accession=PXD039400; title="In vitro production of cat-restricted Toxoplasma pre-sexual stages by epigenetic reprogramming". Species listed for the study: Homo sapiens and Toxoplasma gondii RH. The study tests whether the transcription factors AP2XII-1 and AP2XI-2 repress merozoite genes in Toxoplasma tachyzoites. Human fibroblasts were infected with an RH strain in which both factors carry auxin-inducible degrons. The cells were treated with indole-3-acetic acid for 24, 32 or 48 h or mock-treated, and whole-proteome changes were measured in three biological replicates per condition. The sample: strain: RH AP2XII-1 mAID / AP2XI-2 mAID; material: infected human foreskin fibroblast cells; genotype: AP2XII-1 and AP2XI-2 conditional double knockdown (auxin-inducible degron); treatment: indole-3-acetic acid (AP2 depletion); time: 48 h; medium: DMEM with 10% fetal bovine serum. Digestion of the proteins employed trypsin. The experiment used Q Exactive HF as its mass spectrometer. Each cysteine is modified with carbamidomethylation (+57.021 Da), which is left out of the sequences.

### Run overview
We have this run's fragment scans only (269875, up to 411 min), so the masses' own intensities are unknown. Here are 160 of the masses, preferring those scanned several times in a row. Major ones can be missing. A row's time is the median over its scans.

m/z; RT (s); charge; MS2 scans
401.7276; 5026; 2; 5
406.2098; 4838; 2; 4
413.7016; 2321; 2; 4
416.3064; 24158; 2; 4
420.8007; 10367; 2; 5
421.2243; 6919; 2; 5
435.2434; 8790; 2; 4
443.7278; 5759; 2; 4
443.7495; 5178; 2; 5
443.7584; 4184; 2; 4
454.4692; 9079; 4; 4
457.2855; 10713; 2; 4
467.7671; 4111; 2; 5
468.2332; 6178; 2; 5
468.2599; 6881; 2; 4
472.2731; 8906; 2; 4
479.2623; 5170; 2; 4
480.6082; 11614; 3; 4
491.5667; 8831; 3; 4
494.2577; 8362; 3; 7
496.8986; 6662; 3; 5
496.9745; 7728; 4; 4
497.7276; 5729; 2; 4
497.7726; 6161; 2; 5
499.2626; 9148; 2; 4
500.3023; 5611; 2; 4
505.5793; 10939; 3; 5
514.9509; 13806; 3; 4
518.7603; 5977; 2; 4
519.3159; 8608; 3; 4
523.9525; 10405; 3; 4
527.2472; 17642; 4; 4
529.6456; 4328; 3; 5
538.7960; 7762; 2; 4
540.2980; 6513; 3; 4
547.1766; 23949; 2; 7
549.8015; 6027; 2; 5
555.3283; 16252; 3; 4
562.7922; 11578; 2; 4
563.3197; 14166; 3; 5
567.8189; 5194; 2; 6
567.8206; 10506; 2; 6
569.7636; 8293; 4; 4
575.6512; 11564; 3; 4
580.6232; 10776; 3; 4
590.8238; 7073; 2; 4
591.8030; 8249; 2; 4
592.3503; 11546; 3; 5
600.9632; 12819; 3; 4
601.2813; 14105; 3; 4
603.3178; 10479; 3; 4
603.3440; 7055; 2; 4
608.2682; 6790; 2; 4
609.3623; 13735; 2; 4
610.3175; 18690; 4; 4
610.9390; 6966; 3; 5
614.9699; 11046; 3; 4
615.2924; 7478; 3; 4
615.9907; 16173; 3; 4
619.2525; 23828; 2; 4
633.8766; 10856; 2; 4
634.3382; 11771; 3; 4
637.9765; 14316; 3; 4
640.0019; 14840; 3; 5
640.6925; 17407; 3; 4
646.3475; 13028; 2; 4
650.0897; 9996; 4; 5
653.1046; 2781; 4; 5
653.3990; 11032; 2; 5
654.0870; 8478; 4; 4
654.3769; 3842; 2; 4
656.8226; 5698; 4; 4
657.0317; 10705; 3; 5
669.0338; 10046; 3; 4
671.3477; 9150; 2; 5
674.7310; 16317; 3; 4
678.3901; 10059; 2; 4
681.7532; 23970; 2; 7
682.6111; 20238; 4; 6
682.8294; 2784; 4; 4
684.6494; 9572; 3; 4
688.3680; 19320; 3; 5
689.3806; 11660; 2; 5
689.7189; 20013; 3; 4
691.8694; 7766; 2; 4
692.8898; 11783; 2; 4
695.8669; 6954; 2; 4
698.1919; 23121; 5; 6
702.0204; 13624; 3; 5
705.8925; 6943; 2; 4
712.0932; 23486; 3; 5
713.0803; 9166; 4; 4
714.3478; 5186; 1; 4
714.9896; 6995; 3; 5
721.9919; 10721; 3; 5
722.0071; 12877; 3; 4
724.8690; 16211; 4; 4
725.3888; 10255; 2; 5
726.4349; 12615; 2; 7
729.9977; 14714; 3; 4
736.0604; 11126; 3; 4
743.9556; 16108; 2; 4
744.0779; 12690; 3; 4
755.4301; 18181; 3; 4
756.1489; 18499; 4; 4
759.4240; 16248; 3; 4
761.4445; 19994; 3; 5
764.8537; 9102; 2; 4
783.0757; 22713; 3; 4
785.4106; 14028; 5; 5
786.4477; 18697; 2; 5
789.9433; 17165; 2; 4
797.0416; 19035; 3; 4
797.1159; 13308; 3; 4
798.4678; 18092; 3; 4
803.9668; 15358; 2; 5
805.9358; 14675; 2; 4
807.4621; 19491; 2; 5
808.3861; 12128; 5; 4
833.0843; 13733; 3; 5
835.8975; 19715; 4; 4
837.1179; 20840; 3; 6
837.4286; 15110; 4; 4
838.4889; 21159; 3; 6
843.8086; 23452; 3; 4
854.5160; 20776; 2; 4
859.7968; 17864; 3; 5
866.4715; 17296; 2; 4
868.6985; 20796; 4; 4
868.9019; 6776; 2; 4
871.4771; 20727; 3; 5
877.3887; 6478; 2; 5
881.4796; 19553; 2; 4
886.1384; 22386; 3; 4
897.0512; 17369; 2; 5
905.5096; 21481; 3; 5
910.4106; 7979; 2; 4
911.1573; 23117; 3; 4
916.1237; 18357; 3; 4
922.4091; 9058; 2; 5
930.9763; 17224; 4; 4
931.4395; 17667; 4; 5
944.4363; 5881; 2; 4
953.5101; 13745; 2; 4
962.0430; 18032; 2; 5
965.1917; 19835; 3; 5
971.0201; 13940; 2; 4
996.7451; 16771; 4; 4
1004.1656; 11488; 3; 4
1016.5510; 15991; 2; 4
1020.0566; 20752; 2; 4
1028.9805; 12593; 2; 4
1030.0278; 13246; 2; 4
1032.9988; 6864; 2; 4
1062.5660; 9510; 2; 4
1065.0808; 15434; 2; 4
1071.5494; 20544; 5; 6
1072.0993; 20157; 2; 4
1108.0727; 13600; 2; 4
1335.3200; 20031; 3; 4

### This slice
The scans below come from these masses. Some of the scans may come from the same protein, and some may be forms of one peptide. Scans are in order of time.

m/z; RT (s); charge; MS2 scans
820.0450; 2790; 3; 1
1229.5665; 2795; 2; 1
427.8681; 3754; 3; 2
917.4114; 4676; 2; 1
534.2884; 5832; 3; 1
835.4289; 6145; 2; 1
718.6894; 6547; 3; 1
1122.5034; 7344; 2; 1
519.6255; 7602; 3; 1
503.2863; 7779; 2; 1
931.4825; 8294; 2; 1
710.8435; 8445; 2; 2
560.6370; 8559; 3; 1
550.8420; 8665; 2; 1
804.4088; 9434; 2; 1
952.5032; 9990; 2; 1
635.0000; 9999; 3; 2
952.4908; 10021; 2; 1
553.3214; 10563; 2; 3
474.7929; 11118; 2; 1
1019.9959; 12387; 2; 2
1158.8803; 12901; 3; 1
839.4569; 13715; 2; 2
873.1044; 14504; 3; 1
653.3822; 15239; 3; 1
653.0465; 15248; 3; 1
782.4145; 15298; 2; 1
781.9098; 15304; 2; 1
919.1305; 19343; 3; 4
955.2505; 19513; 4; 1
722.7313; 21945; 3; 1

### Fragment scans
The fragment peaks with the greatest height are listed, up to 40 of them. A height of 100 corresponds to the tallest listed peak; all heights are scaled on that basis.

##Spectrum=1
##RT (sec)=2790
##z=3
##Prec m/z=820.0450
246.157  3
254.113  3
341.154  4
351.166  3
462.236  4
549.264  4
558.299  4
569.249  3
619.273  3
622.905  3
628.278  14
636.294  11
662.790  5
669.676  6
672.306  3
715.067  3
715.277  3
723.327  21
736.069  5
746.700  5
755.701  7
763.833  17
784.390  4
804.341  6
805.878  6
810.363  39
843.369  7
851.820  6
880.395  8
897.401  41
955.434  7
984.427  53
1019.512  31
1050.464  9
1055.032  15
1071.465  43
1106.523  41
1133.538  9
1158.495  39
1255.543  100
Annotation: y4 at 462.24, y5 +S at 549.26, y6 +S at 636.29, y7 +S at 723.33, y8 +S at 810.36, y9 +S at 897.40, y10 +S at 984.43, y11 +S at 1071.47, y12 +S at 1158.50, y13 +P at 1255.54, y13 2+ at 628.28, y16 2+ +PSS at 763.83, y6-NH3 at 619.27, y14-H2O 2+ at 662.79
Best hit: LLQSASSASSPSSPSSSSSSSSGTER 90%

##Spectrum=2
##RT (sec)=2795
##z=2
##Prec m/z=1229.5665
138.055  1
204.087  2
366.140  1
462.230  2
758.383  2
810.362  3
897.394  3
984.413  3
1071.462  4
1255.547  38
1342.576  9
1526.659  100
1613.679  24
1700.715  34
Same neutral mass as scan 1, at another charge and at about the same time. Recurring here: scan 1's y4, y8, y9, y10, y11 and y13.
Annotation: y4 at 462.23, y8 at 810.36, y9 +S at 897.39, y10 +S at 984.41, y11 +S at 1071.46, y13 +PS at 1255.55, y14 +S at 1342.58, y16 +PS at 1526.66, y17 +S at 1613.68, y18 +S at 1700.72
Best hit: LLQSASSASSPSSPSSSSSSSSGTER 90%

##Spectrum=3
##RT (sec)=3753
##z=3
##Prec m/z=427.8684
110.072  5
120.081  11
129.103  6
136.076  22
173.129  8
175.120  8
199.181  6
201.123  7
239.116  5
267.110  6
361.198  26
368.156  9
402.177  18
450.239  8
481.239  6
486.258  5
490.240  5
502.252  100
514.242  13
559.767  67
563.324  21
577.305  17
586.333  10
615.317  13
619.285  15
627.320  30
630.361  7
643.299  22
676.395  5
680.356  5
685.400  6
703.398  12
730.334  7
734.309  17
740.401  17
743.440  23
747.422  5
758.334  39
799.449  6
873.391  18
Annotation: y1 +R at 175.12, y2 +W at 361.20, y3 +E at 490.24, y4 +E at 619.29, y5 +D at 734.31, y7 2+ +LR at 502.25, y8 2+ +D at 559.77, y6-NH3 at 873.39, Y immonium at 136.08
Best hit: YDLRDEEWR 99%

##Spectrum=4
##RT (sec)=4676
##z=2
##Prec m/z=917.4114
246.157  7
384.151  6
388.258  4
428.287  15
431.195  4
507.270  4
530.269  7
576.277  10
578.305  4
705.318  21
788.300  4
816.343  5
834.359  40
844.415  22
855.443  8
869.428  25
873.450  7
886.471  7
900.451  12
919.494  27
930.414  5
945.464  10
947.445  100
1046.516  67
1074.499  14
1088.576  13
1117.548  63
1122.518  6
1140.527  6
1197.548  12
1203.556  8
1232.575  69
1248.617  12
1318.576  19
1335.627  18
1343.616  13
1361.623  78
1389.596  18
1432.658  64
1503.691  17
Annotation: y2 +AR at 246.16, y5 +TND at 576.28, y6 +E at 705.32, y7 +E at 834.36, y8 +L at 947.45, y9 +V at 1046.52, y10 +A at 1117.55, y11 +D at 1232.58, y12 +E at 1361.62, y13 +A at 1432.66, y14 +A at 1503.69, b9 at 788.30, y7-H2O at 816.34, y8-NH3 at 930.41, y12-H2O at 1343.62, b5-H2O at 384.15
Best hit: SAGDAAEDAVLEETNDAR 99%

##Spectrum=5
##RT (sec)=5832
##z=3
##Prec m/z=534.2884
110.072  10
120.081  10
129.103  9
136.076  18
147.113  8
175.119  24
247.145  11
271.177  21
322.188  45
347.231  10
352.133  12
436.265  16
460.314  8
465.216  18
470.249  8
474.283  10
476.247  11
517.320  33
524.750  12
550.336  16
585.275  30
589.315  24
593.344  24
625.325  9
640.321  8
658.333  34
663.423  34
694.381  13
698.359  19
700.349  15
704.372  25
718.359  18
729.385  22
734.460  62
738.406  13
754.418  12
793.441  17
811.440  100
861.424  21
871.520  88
Annotation: y1 +R at 175.12, y4 +VLY at 550.34, y5 +L at 663.42, y6 +A at 734.46, y7 +H at 871.52, y7 2+ at 436.27, y11 2+ at 593.34, int(LHA) at 322.19, H immonium at 110.07, Y immonium at 136.08
Best hit: AASGEGGSLHALVLYR 90%

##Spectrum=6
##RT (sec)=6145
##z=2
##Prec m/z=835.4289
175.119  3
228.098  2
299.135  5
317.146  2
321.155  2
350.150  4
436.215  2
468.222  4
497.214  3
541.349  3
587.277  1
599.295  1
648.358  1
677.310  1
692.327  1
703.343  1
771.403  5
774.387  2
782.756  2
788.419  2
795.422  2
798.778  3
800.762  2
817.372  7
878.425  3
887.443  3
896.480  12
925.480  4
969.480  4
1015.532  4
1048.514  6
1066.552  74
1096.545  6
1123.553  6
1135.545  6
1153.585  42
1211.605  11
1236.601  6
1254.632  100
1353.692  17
Annotation: y1 +R at 175.12, y4 +SSS at 436.22, y6 +LV at 648.36, y10 at 1066.55, y11 +S at 1153.59, y12 +T at 1254.63, y13 +V at 1353.69, b4 at 317.15, b3-H2O at 228.10, b4-H2O at 299.14
Best hit: SASAVTSPSSFLVSSSR 99%

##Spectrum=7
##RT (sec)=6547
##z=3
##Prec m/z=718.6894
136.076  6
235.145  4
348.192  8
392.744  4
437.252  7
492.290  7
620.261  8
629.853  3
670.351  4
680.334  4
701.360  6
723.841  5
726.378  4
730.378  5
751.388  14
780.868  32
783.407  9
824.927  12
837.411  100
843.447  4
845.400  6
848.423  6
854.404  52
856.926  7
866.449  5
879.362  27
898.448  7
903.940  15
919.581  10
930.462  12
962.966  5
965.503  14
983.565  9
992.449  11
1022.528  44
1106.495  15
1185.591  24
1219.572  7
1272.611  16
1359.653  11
Annotation: y3 +VYR at 437.25, y7 at 837.41, y8 +K at 965.50, y9 +G at 1022.53, y10 +Y at 1185.59, y11 +S at 1272.61, y12 +S at 1359.65, y12 2+ at 680.33, y13 2+ +S at 723.84, y15 2+ +GG at 780.87, y16 2+ +F at 854.40, y17 2+ +V at 903.94, b3 +ALY at 348.19, y16-H2O 2+ at 845.40, Y immonium at 136.08
Best hit: ALYVFGGSSSYGKPTSDVYR 99%

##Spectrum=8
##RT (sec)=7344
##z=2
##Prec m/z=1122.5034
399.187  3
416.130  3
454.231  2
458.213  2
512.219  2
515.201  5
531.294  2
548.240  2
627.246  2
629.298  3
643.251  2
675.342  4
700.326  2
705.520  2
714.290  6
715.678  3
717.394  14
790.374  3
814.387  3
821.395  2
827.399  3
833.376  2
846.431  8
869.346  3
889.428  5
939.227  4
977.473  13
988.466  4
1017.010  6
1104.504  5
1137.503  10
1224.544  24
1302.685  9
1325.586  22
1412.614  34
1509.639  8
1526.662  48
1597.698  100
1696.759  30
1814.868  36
Annotation: y4 at 531.29, y6 +SV at 717.39, y7 +E at 846.43, y8 +M at 977.47, y9 +C at 1137.50, y10 +S at 1224.54, y11 +T at 1325.59, y12 +S at 1412.61, y13 +N at 1526.66, y14 +A at 1597.70, y15 +V at 1696.76, b5 at 548.24, y13-NH3 at 1509.64, b4-H2O at 399.19, b6-H2O at 629.30, b7-H2O at 700.33, b8-H2O at 814.39
Best hit: EISSMVANSTSCMESVEQVR 99%

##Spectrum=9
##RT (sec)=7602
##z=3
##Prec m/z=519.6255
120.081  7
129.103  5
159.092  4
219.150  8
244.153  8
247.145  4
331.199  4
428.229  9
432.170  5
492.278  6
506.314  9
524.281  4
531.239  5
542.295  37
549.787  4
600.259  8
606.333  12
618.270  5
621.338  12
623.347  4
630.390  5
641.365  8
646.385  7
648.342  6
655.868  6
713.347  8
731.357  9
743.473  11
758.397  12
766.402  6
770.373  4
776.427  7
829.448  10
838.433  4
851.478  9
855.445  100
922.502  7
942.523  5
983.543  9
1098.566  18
Annotation: y4 at 506.31, y5 +D at 621.34, y6 +H at 758.40, y7 +P at 855.45, y7 2+ at 428.23, y8 +K at 983.54, y8 2+ at 492.28, y9 +D at 1098.57, y9 2+ at 549.79, y10 2+ +L at 606.33, y11 2+ +V at 655.87, b2 +VF at 247.15, y7-NH3 at 838.43, a2 at 219.15, F immonium at 120.08
Best hit: VFVLDKPHDLFAR 99%
Probably mixed in: M[Oxidation]HFVSLWVPNSPK [z=3] - y3 at 331.20, b3 at 432.17, b4 at 531.24, y5 at 542.30, b5 at 618.27, y6 at 641.37, b6 at 731.36

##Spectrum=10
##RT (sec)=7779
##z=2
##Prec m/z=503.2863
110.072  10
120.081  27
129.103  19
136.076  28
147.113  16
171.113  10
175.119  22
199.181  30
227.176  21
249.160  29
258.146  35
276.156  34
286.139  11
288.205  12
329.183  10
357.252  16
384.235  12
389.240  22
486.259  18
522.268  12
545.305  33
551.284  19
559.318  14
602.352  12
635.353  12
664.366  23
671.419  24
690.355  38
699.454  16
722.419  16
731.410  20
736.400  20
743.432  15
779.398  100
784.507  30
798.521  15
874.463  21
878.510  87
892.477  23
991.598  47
Annotation: y1 +K at 147.11, y5 at 551.28, y6 +L at 664.37, y7 +D at 779.40, y8 +L at 892.48, b2 +LL at 227.18, y1-H2O at 129.10, y3-H2O at 329.18, y8-H2O at 874.46, a2 at 199.18, int(DLG) at 286.14, F immonium at 120.08
Best hit: LLDLGFEAK 60% / LLIDFQEK 35%
The evidence is split between these peptides.

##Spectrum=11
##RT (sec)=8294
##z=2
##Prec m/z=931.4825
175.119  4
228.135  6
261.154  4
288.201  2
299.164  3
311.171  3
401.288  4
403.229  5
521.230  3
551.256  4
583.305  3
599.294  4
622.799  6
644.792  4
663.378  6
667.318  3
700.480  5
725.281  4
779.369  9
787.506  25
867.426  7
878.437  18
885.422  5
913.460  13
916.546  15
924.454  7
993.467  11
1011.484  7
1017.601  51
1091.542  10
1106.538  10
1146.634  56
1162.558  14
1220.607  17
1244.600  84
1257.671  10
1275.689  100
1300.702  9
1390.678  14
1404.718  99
Annotation: y1 +R at 175.12, y2 +L at 288.20, y3 +L at 401.29, y6 +SLV at 700.48, y7 +S at 787.51, y8 +E at 916.55, y9 +T at 1017.60, y10 +E at 1146.63, y11 +E at 1275.69, y12 +E at 1404.72, b2 +LN at 228.14, y11-H2O at 1257.67, b3-H2O at 311.17
Best hit: LNTQEEETESSLVLLR as its M+1 isotope 98%

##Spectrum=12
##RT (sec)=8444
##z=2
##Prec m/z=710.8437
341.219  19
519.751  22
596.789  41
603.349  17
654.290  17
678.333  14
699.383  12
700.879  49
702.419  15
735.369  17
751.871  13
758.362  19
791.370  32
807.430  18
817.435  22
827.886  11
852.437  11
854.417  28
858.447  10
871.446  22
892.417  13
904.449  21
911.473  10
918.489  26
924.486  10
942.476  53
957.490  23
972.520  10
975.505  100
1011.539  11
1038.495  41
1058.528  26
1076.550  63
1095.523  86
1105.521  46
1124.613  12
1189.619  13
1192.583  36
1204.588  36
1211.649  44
Annotation: y5 at 654.29, y7 +SI at 854.42, y9 +PS at 1038.50, y9 2+ at 519.75, y10 +G at 1095.52, y11 +P at 1192.58, y11 2+ at 596.79
Best hit: DLPGPSSIFCAEK 90%

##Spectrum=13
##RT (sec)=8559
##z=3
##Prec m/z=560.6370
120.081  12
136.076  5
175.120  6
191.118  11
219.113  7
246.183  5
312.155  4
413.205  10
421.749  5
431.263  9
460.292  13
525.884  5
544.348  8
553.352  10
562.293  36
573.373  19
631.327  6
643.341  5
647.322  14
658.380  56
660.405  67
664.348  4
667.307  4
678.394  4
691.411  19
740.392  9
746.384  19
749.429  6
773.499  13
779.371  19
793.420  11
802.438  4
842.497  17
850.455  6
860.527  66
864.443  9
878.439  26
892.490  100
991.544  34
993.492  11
Annotation: none made
Best hit: unknown

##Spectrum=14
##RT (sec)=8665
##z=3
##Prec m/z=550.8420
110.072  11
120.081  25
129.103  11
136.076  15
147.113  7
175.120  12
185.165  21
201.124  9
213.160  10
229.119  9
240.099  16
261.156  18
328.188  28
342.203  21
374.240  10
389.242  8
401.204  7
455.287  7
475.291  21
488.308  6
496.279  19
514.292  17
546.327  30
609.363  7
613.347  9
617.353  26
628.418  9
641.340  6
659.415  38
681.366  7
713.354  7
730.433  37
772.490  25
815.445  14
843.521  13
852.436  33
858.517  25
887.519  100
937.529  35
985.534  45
Annotation: none made
Best hit: no confident match
Part of the spectrum fits: VLDIIATINK [z=2] - y1 at 147.11, b2 at 213.16, y2 at 261.16, b3 at 328.19, y3 at 374.24, y4 at 475.29, y5 at 546.33, y7 at 772.49, y8 at 887.52

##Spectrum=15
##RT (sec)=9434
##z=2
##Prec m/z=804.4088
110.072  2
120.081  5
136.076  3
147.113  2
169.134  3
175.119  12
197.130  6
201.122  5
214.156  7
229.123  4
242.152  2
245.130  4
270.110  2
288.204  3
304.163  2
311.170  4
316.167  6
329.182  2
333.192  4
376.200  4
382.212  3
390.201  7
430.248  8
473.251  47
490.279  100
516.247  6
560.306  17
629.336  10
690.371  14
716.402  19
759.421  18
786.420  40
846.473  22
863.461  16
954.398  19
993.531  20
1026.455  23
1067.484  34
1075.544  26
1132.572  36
Annotation: y1 +K at 147.11, y3 +NE at 390.20, y5 +AV at 560.31, y7 +GV at 716.40, y8 +F at 863.46, y10 +PD at 1075.54, y11 +G at 1132.57, b2 +QI at 242.15, b3 +S at 329.18, b3-H2O at 311.17, b5-NH3 at 516.25, a2 at 214.16, int(GPD) at 270.11, F immonium at 120.08
Best hit: QISFGPDFGVAVNEK 99%

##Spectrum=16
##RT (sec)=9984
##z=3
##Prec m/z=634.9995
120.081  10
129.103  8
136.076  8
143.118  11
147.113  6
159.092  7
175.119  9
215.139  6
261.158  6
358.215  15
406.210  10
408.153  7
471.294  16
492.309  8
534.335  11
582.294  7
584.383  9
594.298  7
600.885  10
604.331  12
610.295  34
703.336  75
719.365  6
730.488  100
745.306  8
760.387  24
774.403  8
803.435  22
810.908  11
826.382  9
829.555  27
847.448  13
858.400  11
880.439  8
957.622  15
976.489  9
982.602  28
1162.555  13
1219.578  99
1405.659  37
Annotation: y1 +K at 147.11, y2 +N at 261.16, y5 +ELT at 604.33, y6 +D at 719.37, y7 +K at 847.45, y8 +E at 976.49, y10 +GE at 1162.56, y11 +G at 1219.58, y11 2+ at 610.30, y12 +W at 1405.66, y12 2+ at 703.34, y1-H2O at 129.10, a2 at 143.12, int(LT) at 215.14, W immonium at 159.09
Best hit: GILTLWGGEEKDELTNK 99%

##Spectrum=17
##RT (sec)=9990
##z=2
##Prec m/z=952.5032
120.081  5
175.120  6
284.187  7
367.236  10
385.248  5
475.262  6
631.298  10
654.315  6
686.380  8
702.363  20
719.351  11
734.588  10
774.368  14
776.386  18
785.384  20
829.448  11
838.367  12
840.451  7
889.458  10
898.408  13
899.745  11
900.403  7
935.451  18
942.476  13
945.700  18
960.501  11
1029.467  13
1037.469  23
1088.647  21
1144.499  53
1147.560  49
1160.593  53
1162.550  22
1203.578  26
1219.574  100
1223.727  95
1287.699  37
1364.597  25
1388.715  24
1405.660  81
Annotation: y6 at 719.35, y10 at 1162.55, y11 +G at 1219.57, y12 +W at 1405.66, b4 at 385.25, y7-H2O at 829.45, b4-H2O at 367.24
Best hit: GILTLWGGEEKDELTNK as its M+1 isotope 85%

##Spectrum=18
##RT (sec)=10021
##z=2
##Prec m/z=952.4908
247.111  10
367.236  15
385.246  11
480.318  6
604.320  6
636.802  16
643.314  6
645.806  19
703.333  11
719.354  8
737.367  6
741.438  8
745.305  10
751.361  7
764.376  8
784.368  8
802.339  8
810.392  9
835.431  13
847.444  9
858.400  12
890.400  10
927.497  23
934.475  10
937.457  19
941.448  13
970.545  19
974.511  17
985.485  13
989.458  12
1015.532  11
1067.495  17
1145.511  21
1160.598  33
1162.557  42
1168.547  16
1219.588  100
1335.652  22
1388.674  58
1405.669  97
Annotation: y5 at 604.32, y6 +D at 719.35, y7 +K at 847.44, y10 +GEE at 1162.56, y11 +G at 1219.59, y12 +W at 1405.67, y12 2+ at 703.33, y14 2+ +TL at 810.39, b4 at 385.25, b7 +LWG at 741.44, b9 +GE at 927.50, y10-NH3 at 1145.51, y13-NH3 2+ at 751.36, b4-H2O at 367.24, b5-H2O at 480.32
Best hit: GILTLWGGEEKDELTNK as its M+1 isotope 90%

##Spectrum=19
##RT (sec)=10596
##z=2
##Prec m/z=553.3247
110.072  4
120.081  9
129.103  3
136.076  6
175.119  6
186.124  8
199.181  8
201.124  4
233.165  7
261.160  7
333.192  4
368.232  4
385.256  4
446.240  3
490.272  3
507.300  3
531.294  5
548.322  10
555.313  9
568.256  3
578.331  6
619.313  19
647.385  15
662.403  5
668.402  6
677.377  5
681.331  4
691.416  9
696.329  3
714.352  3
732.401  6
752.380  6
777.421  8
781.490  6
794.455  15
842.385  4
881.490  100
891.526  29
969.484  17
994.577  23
Annotation: y4 at 507.30, y5 +A at 578.33, y6 +L at 691.42, y8 +SI at 891.53, y1-H2O at 129.10, y4-NH3 at 490.27, a2 at 186.12, F immonium at 120.08
Best hit: NVSILANFVK as its M+1 isotope 75%

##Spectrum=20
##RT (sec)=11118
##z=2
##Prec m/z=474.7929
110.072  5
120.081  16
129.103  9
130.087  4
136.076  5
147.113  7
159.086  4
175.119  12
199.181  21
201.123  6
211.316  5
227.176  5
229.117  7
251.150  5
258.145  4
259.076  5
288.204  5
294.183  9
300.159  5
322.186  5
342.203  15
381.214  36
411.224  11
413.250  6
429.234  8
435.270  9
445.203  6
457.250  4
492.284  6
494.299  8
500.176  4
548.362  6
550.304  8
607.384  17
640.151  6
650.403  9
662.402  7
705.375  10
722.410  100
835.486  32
Annotation: y1 +K at 147.11, y2 +F at 294.18, y3 +S at 381.21, y4 +I at 494.30, y5 +L at 607.38, y6 +D at 722.41, b2 +LI at 227.18, b3 +D at 342.20, y1-H2O at 129.10, y1-NH3 at 130.09, a2 at 199.18, int(IS) at 201.12, int(ID) at 229.12, int(DLIS) at 429.23, F immonium at 120.08
Best hit: LIDLISFK 99%

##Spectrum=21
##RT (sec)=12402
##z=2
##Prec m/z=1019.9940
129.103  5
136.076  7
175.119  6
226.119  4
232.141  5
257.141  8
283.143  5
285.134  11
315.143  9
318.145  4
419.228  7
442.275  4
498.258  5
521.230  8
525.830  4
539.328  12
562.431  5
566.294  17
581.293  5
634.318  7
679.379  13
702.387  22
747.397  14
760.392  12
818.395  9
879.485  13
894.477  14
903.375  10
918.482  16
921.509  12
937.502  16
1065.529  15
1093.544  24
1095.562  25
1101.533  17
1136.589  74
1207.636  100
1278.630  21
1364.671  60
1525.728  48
Annotation: y1 +R at 175.12, y2 +G at 232.14, y5 +SSD at 521.23, y6 +L at 634.32, y7 +L at 747.40, y8 +F at 894.48, y10 +EL at 1136.59, y11 +A at 1207.64, y14 +CSA at 1525.73, b9 at 903.38
Best hit: VVDAQ[Deamidated]CSAAELFLLSSDGR 80% / VVDAQCSAAELFLLSSDGR as its M+1 isotope 10%
The extra dalton could be deamidation or an isotope peak.

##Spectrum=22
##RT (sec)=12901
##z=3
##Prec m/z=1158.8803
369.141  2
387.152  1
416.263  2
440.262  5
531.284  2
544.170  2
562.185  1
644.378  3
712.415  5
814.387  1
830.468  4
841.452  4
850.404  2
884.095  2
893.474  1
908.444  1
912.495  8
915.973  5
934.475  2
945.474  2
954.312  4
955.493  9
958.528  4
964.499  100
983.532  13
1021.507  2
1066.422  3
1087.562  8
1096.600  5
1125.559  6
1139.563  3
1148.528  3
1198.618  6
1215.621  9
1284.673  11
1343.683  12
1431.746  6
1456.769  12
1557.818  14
Annotation: y4 at 440.26, y7 +GSK at 712.42, y8 +E at 841.45, y9 +A at 912.50, y10 +A at 983.53, y11 +I at 1096.60, y13 +ST at 1284.67, y14 +F at 1431.75, y18 2+ at 915.97, y19 2+ +P at 964.50, y19-H2O 2+ at 955.49, b5-NH3 at 562.19, b8-NH3 at 954.31, b9-H2O at 1066.42
Best hit: QSDTM[Oxidation]YNDLISFDPPSNTFSTIAAEGSKPPAR as its M+1 isotope 85%

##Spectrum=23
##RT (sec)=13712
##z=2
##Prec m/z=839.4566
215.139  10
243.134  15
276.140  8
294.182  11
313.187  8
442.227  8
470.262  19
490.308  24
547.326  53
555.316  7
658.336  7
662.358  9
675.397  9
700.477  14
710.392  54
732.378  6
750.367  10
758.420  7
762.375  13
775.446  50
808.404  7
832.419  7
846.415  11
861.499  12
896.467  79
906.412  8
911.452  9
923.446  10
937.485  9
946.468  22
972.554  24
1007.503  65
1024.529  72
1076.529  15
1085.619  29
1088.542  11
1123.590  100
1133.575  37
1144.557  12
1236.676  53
Annotation: y2 +FK at 294.18, y4 +PV at 490.31, y5 +G at 547.33, y6 +Y at 710.39, y7 +W at 896.47, y8 +Q at 1024.53, y9 +V at 1123.59, y10 +L at 1236.68, b2 +LE at 243.13, b4 +AQ at 442.23, b5 +L at 555.32, y8-NH3 at 1007.50, a2 at 215.14, int(AQL) at 313.19
Best hit: LEAQLVQWYGPVFK 99%

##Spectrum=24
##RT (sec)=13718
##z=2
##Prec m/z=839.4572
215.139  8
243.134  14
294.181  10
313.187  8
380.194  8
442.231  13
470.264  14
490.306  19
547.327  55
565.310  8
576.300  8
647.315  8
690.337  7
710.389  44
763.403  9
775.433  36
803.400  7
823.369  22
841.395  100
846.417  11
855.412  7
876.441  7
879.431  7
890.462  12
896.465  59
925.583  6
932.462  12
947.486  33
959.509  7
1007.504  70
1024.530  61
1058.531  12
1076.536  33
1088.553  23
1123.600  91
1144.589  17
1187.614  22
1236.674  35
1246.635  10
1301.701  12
Same precursor as scan 23 and at about the same time. Recurring here: that scan's y2, y4, y5, y6, y7, y8, y9 and y10.
Annotation: y2 +FK at 294.18, y4 +PV at 490.31, y5 +G at 547.33, y6 +Y at 710.39, y7 +W at 896.47, y8 +Q at 1024.53, y9 +V at 1123.60, y10 +L at 1236.67, b2 +LE at 243.13, b4 +AQ at 442.23, y7-NH3 at 879.43, y8-NH3 at 1007.50, a2 at 215.14, int(AQL) at 313.19
Best hit: LEAQLVQWYGPVFK 99%

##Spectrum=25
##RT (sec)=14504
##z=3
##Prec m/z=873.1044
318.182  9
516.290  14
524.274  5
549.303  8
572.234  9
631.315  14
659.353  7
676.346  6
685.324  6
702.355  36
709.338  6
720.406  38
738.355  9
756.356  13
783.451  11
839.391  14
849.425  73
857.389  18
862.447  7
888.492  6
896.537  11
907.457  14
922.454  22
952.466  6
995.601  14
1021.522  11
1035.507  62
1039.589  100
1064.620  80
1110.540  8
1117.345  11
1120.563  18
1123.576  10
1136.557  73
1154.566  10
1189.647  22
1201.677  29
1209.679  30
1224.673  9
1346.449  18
Annotation: y5 at 516.29, y6 +D at 631.32, y7 +A at 702.36, y8 +F at 849.43, y9 +W at 1035.51, y10 +T at 1136.56, b9 at 756.36, y7-NH3 at 685.32, b13-H2O at 1120.56
Best hit: ALPGGASSDIATPTEITWFADQAAAR 90%

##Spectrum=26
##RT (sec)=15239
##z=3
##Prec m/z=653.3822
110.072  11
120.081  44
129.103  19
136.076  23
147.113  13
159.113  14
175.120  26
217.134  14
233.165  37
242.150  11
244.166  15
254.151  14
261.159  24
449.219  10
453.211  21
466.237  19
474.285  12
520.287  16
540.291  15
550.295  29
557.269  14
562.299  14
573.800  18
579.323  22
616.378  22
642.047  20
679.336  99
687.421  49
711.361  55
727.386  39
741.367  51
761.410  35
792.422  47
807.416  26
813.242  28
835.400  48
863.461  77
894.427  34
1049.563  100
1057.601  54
Annotation: y1 +K at 147.11, y2 +P at 244.17, y5 +LMK at 616.38, y6 +A at 687.42, y9 +EQI at 1057.60, b2 +FL at 261.16, y1-H2O at 129.10, y13-NH3 2+ at 727.39, a2 at 233.17, F immonium at 120.08
Best hit: FLILQGEVEQIALMKPK as its M+1 isotope 90%

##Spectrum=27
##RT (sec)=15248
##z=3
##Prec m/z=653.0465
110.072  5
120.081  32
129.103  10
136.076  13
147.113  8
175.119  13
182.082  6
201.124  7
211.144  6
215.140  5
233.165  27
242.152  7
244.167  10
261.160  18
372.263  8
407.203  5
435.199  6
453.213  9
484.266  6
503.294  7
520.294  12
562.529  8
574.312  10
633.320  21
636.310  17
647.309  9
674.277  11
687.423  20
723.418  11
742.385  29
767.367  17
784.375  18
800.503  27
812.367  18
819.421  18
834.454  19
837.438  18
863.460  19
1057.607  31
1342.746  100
Annotation: y1 +K at 147.11, y2 +P at 244.17, y3 +K at 372.26, y4 +M at 503.29, y6 +AL at 687.42, y7 +I at 800.50, y9 +EQ at 1057.61, y12 +GEV at 1342.75, b2 +FL at 261.16, y1-H2O at 129.10, y9-H2O 2+ at 520.29, a2 at 233.17, int(LQ) at 242.15, F immonium at 120.08
Best hit: FLILQGEVEQIALMKPK 99%

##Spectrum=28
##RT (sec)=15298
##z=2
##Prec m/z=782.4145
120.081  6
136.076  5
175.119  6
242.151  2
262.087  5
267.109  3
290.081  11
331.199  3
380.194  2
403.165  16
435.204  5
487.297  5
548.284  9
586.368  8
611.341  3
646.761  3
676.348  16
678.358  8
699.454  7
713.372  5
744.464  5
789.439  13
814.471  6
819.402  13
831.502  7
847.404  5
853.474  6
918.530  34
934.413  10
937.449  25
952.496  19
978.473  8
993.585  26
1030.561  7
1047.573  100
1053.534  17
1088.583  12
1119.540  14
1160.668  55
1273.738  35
Annotation: y1 +R at 175.12, y6 at 744.46, y7 +S at 831.50, y8 +S at 918.53, y9 +E at 1047.57, y10 +I at 1160.67, y11 +L at 1273.74, b2 +CE at 290.08, b3 +L at 403.17, y7-NH3 at 814.47, a2 at 262.09
Best hit: CELIESSITELLR as its M+1 isotope 99%

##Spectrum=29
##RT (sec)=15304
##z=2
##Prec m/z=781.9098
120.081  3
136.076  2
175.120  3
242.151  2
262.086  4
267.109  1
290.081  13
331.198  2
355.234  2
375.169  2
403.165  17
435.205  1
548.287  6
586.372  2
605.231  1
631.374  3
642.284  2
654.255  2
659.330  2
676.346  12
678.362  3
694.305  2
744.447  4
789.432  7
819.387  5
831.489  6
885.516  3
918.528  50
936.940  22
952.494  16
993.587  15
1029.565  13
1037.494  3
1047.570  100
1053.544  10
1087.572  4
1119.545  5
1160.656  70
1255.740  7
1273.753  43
Annotation: y1 +R at 175.12, y5 at 631.37, y7 +SI at 831.49, y8 +S at 918.53, y9 +E at 1047.57, y10 +I at 1160.66, b2 +CE at 290.08, b3 +L at 403.17, y9-H2O at 1029.57, a2 at 262.09, a3 at 375.17
Best hit: CELIESSITELLR 99%

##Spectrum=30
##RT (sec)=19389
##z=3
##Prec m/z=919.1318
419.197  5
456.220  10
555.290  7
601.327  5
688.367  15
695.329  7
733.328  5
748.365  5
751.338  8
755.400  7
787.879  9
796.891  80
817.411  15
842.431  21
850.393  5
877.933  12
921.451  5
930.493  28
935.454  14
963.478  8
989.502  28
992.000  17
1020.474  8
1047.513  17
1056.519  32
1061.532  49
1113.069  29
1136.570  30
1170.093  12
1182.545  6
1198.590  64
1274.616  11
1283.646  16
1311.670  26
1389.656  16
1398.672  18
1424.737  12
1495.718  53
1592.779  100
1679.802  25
Annotation: y4 at 456.22, y5 +V at 555.29, y7 +SI at 755.40, y8 +S at 842.43, y9 +F at 989.50, y10 +F at 1136.57, y11 +F at 1283.65, y12 +D at 1398.67, y13 +P at 1495.72, y13 2+ at 748.37, y14 +P at 1592.78, y14 2+ at 796.89, y15 +S at 1679.80, b9 at 850.39, b10 +I at 963.48, y14-H2O 2+ at 787.88
Best hit: LVYGDSASGILSPPDFFFSSIVHDGK 99%

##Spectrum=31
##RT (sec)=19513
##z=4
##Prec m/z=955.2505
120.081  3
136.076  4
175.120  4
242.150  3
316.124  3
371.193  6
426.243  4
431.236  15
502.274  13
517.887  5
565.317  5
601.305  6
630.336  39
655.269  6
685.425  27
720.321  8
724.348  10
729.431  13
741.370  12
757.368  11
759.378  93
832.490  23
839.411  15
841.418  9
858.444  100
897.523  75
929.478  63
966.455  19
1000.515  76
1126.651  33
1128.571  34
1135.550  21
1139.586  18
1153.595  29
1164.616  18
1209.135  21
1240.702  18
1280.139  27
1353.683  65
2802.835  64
Annotation: y1 +R at 175.12, y4 +GQA at 431.24, y5 +A at 502.27, y6 +Q at 630.34, y7 +E at 759.38, y8 +V at 858.44, y9 +A at 929.48, y10 +A at 1000.52, y11 +Q at 1128.57, y7-H2O at 741.37, y8-NH3 at 841.42, b6-H2O at 655.27, b23-NH3 2+ at 1280.14, int(QL) at 242.15, int(AAVE) at 371.19
Best hit: EAVEEDIKQLGLNTLDVQHQLTTLQAAVEQAGQAR as its M+1 isotope 50% / EAVEEDIKQLGLNTLDVQHQ[Deamidated]LTTLQAAVEQAGQAR 15% / EAVEEDIKQLGLNTLDVQ[Deamidated]HQLTTLQAAVEQAGQAR 15% / EAVEEDIKQLGLN[Deamidated]TLDVQHQLTTLQAAVEQAGQAR 10%
The extra dalton could be deamidation or an isotope peak.

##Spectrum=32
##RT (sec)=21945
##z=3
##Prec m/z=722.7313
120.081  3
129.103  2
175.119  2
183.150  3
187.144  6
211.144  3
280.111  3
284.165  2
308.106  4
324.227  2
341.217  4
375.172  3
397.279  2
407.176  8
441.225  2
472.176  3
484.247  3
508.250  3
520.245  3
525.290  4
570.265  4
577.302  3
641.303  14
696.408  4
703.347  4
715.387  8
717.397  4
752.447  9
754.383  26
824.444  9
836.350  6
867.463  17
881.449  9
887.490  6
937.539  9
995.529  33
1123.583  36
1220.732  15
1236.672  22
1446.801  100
Annotation: y1 +R at 175.12, y3 +HE at 441.23, y4 +E at 570.27, y5 +A at 641.30, y6 +L at 754.38, y7 +L at 867.46, y8 +Q at 995.53, y9 +Q at 1123.58, y10 +L at 1236.67, y12 +PL at 1446.80, b3 +TLC at 375.17, y12-NH3 2+ at 715.39, y15-H2O 2+ at 887.49, a2 at 187.14, int(PL-CO) at 183.15, int(PL) at 211.14, int(CF-CO) at 280.11, int(CF) at 308.11, int(PLL) at 324.23, int(CFV) at 407.18, F immonium at 120.08
Best hit: TLCFVVPLLQQLLAEHER 99%

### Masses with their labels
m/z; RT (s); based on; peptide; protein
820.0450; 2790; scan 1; LLQSASSASSPSSPSSSSSSSSGTER; Regulator of chromosome condensation (RCC1) repeat-containing protein (A0A7J6JXJ1)
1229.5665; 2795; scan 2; LLQSASSASSPSSPSSSSSSSSGTER; Regulator of chromosome condensation (RCC1) repeat-containing protein (A0A7J6JXJ1)
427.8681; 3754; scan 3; YDLRDEEWR; Kelch motif domain-containing protein (B6KJ31)
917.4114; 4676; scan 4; SAGDAAEDAVLEETNDAR; guanylate kinase (A0A0F7USG2)
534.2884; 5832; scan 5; AASGEGGSLHALVLYR; Chromosome condensation protein, putative (A0A0F7UX62)
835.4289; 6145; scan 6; SASAVTSPSSFLVSSSR; Regulator of chromosome condensation (RCC1) repeat-containing protein (A0A7J6JXJ1)
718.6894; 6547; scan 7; ALYVFGGSSSYGKPTSDVYR; Kelch motif domain-containing protein (B6KJ31)
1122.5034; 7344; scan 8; EISSMVANSTSCMESVEQVR; Kelch motif domain-containing protein (B6KJ31)
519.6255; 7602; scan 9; VFVLDKPHDLFAR; Regulator of chromosome condensation (RCC1) repeat-containing protein (A0A7J6JXJ1)
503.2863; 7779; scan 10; LLDLGFEAK (uncertain); ATP-dependent RNA helicase (B9QCM8), if the peptide is right
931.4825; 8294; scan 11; LNTQEEETESSLVLLR as its M+1 isotope; Chromosome condensation protein, putative (A0A0F7UX62)
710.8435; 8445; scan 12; DLPGPSSIFCAEK; Regulator of chromosome condensation (RCC1) repeat-containing protein (A0A7J6JXJ1)
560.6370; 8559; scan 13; unassigned; -
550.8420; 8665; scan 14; unassigned; -
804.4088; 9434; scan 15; QISFGPDFGVAVNEK; Regulator of chromosome condensation (RCC1) repeat-containing protein (A0A7J6JXJ1)
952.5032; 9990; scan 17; GILTLWGGEEKDELTNK as its M+1 isotope; Kelch motif domain-containing protein (B6KJ31)
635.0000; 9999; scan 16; GILTLWGGEEKDELTNK; Kelch motif domain-containing protein (B6KJ31)
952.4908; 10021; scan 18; GILTLWGGEEKDELTNK as its M+1 isotope; Kelch motif domain-containing protein (B6KJ31)
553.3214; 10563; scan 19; NVSILANFVK as its M+1 isotope (uncertain); Chromosome condensation protein, putative (A0A0F7UX62), if the peptide is right
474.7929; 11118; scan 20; LIDLISFK; Chromosome condensation protein, putative (A0A0F7UX62)
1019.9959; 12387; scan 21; VVDAQ[Deamidated]CSAAELFLLSSDGR (uncertain); Regulator of chromosome condensation (RCC1) repeat-containing protein (A0A7J6JXJ1)
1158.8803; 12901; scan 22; QSDTM[Oxidation]YNDLISFDPPSNTFSTIAAEGSKPPAR as its M+1 isotope; Kelch motif domain-containing protein (B6KJ31)
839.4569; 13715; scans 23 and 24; LEAQLVQWYGPVFK; guanylate kinase (A0A0F7USG2)
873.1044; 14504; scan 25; ALPGGASSDIATPTEITWFADQAAAR; Regulator of chromosome condensation (RCC1) repeat-containing protein (A0A7J6JXJ1)
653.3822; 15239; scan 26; FLILQGEVEQIALMKPK as its M+1 isotope; Chromosome condensation protein, putative (A0A0F7UX62)
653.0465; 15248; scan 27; FLILQGEVEQIALMKPK; Chromosome condensation protein, putative (A0A0F7UX62)
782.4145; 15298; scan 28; CELIESSITELLR as its M+1 isotope; Kelch motif domain-containing protein (B6KJ31)
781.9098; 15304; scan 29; CELIESSITELLR; Kelch motif domain-containing protein (B6KJ31)
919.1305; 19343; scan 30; LVYGDSASGILSPPDFFFSSIVHDGK; Kelch motif domain-containing protein (B6KJ31)
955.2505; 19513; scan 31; EAVEEDIKQLGLNTLDVQHQLTTLQAAVEQAGQAR as its M+1 isotope (uncertain); Chromosome condensation protein, putative (A0A0F7UX62)
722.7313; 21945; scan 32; TLCFVVPLLQQLLAEHER; ATP-dependent RNA helicase (B9QCM8)

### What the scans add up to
- Scans 1, 2, 6, 9, 12, 15, 21 and 25: 7 peptides of Regulator of chromosome condensation (RCC1) repeat-containing protein (TGRH88_049820, A0A7J6JXJ1, Toxoplasma gondii). These scans cover residues 196-221, 226-240, 284-341 and 627-656 of its 759 residues.
- Scans 3, 7, 8, 16, 17, 18, 22, 28, 29 and 30: 7 peptides of Kelch motif domain-containing protein (BN1205_026490, B6KJ31, Toxoplasma gondii). These scans cover residues 145-170, 194-225, 239-255, 361-369, 450-469, 541-560 and 580-592 of its 620 residues.
- Scans 4, 23 and 24: 2 peptides of guanylate kinase (BN1205_102820, A0A0F7USG2, Toxoplasma gondii). These scans cover residues 105-122 and 329-342 of its 392 residues.
- Scans 5, 11, 20, 26, 27 and 31: 5 peptides of Chromosome condensation protein, putative (BN1205_024400, A0A0F7UX62, Toxoplasma gondii). These scans cover residues 300-316, 812-819, 935-950, 1125-1159 and 1316-1331 of its 1567 residues. Scan 19 may belong here too.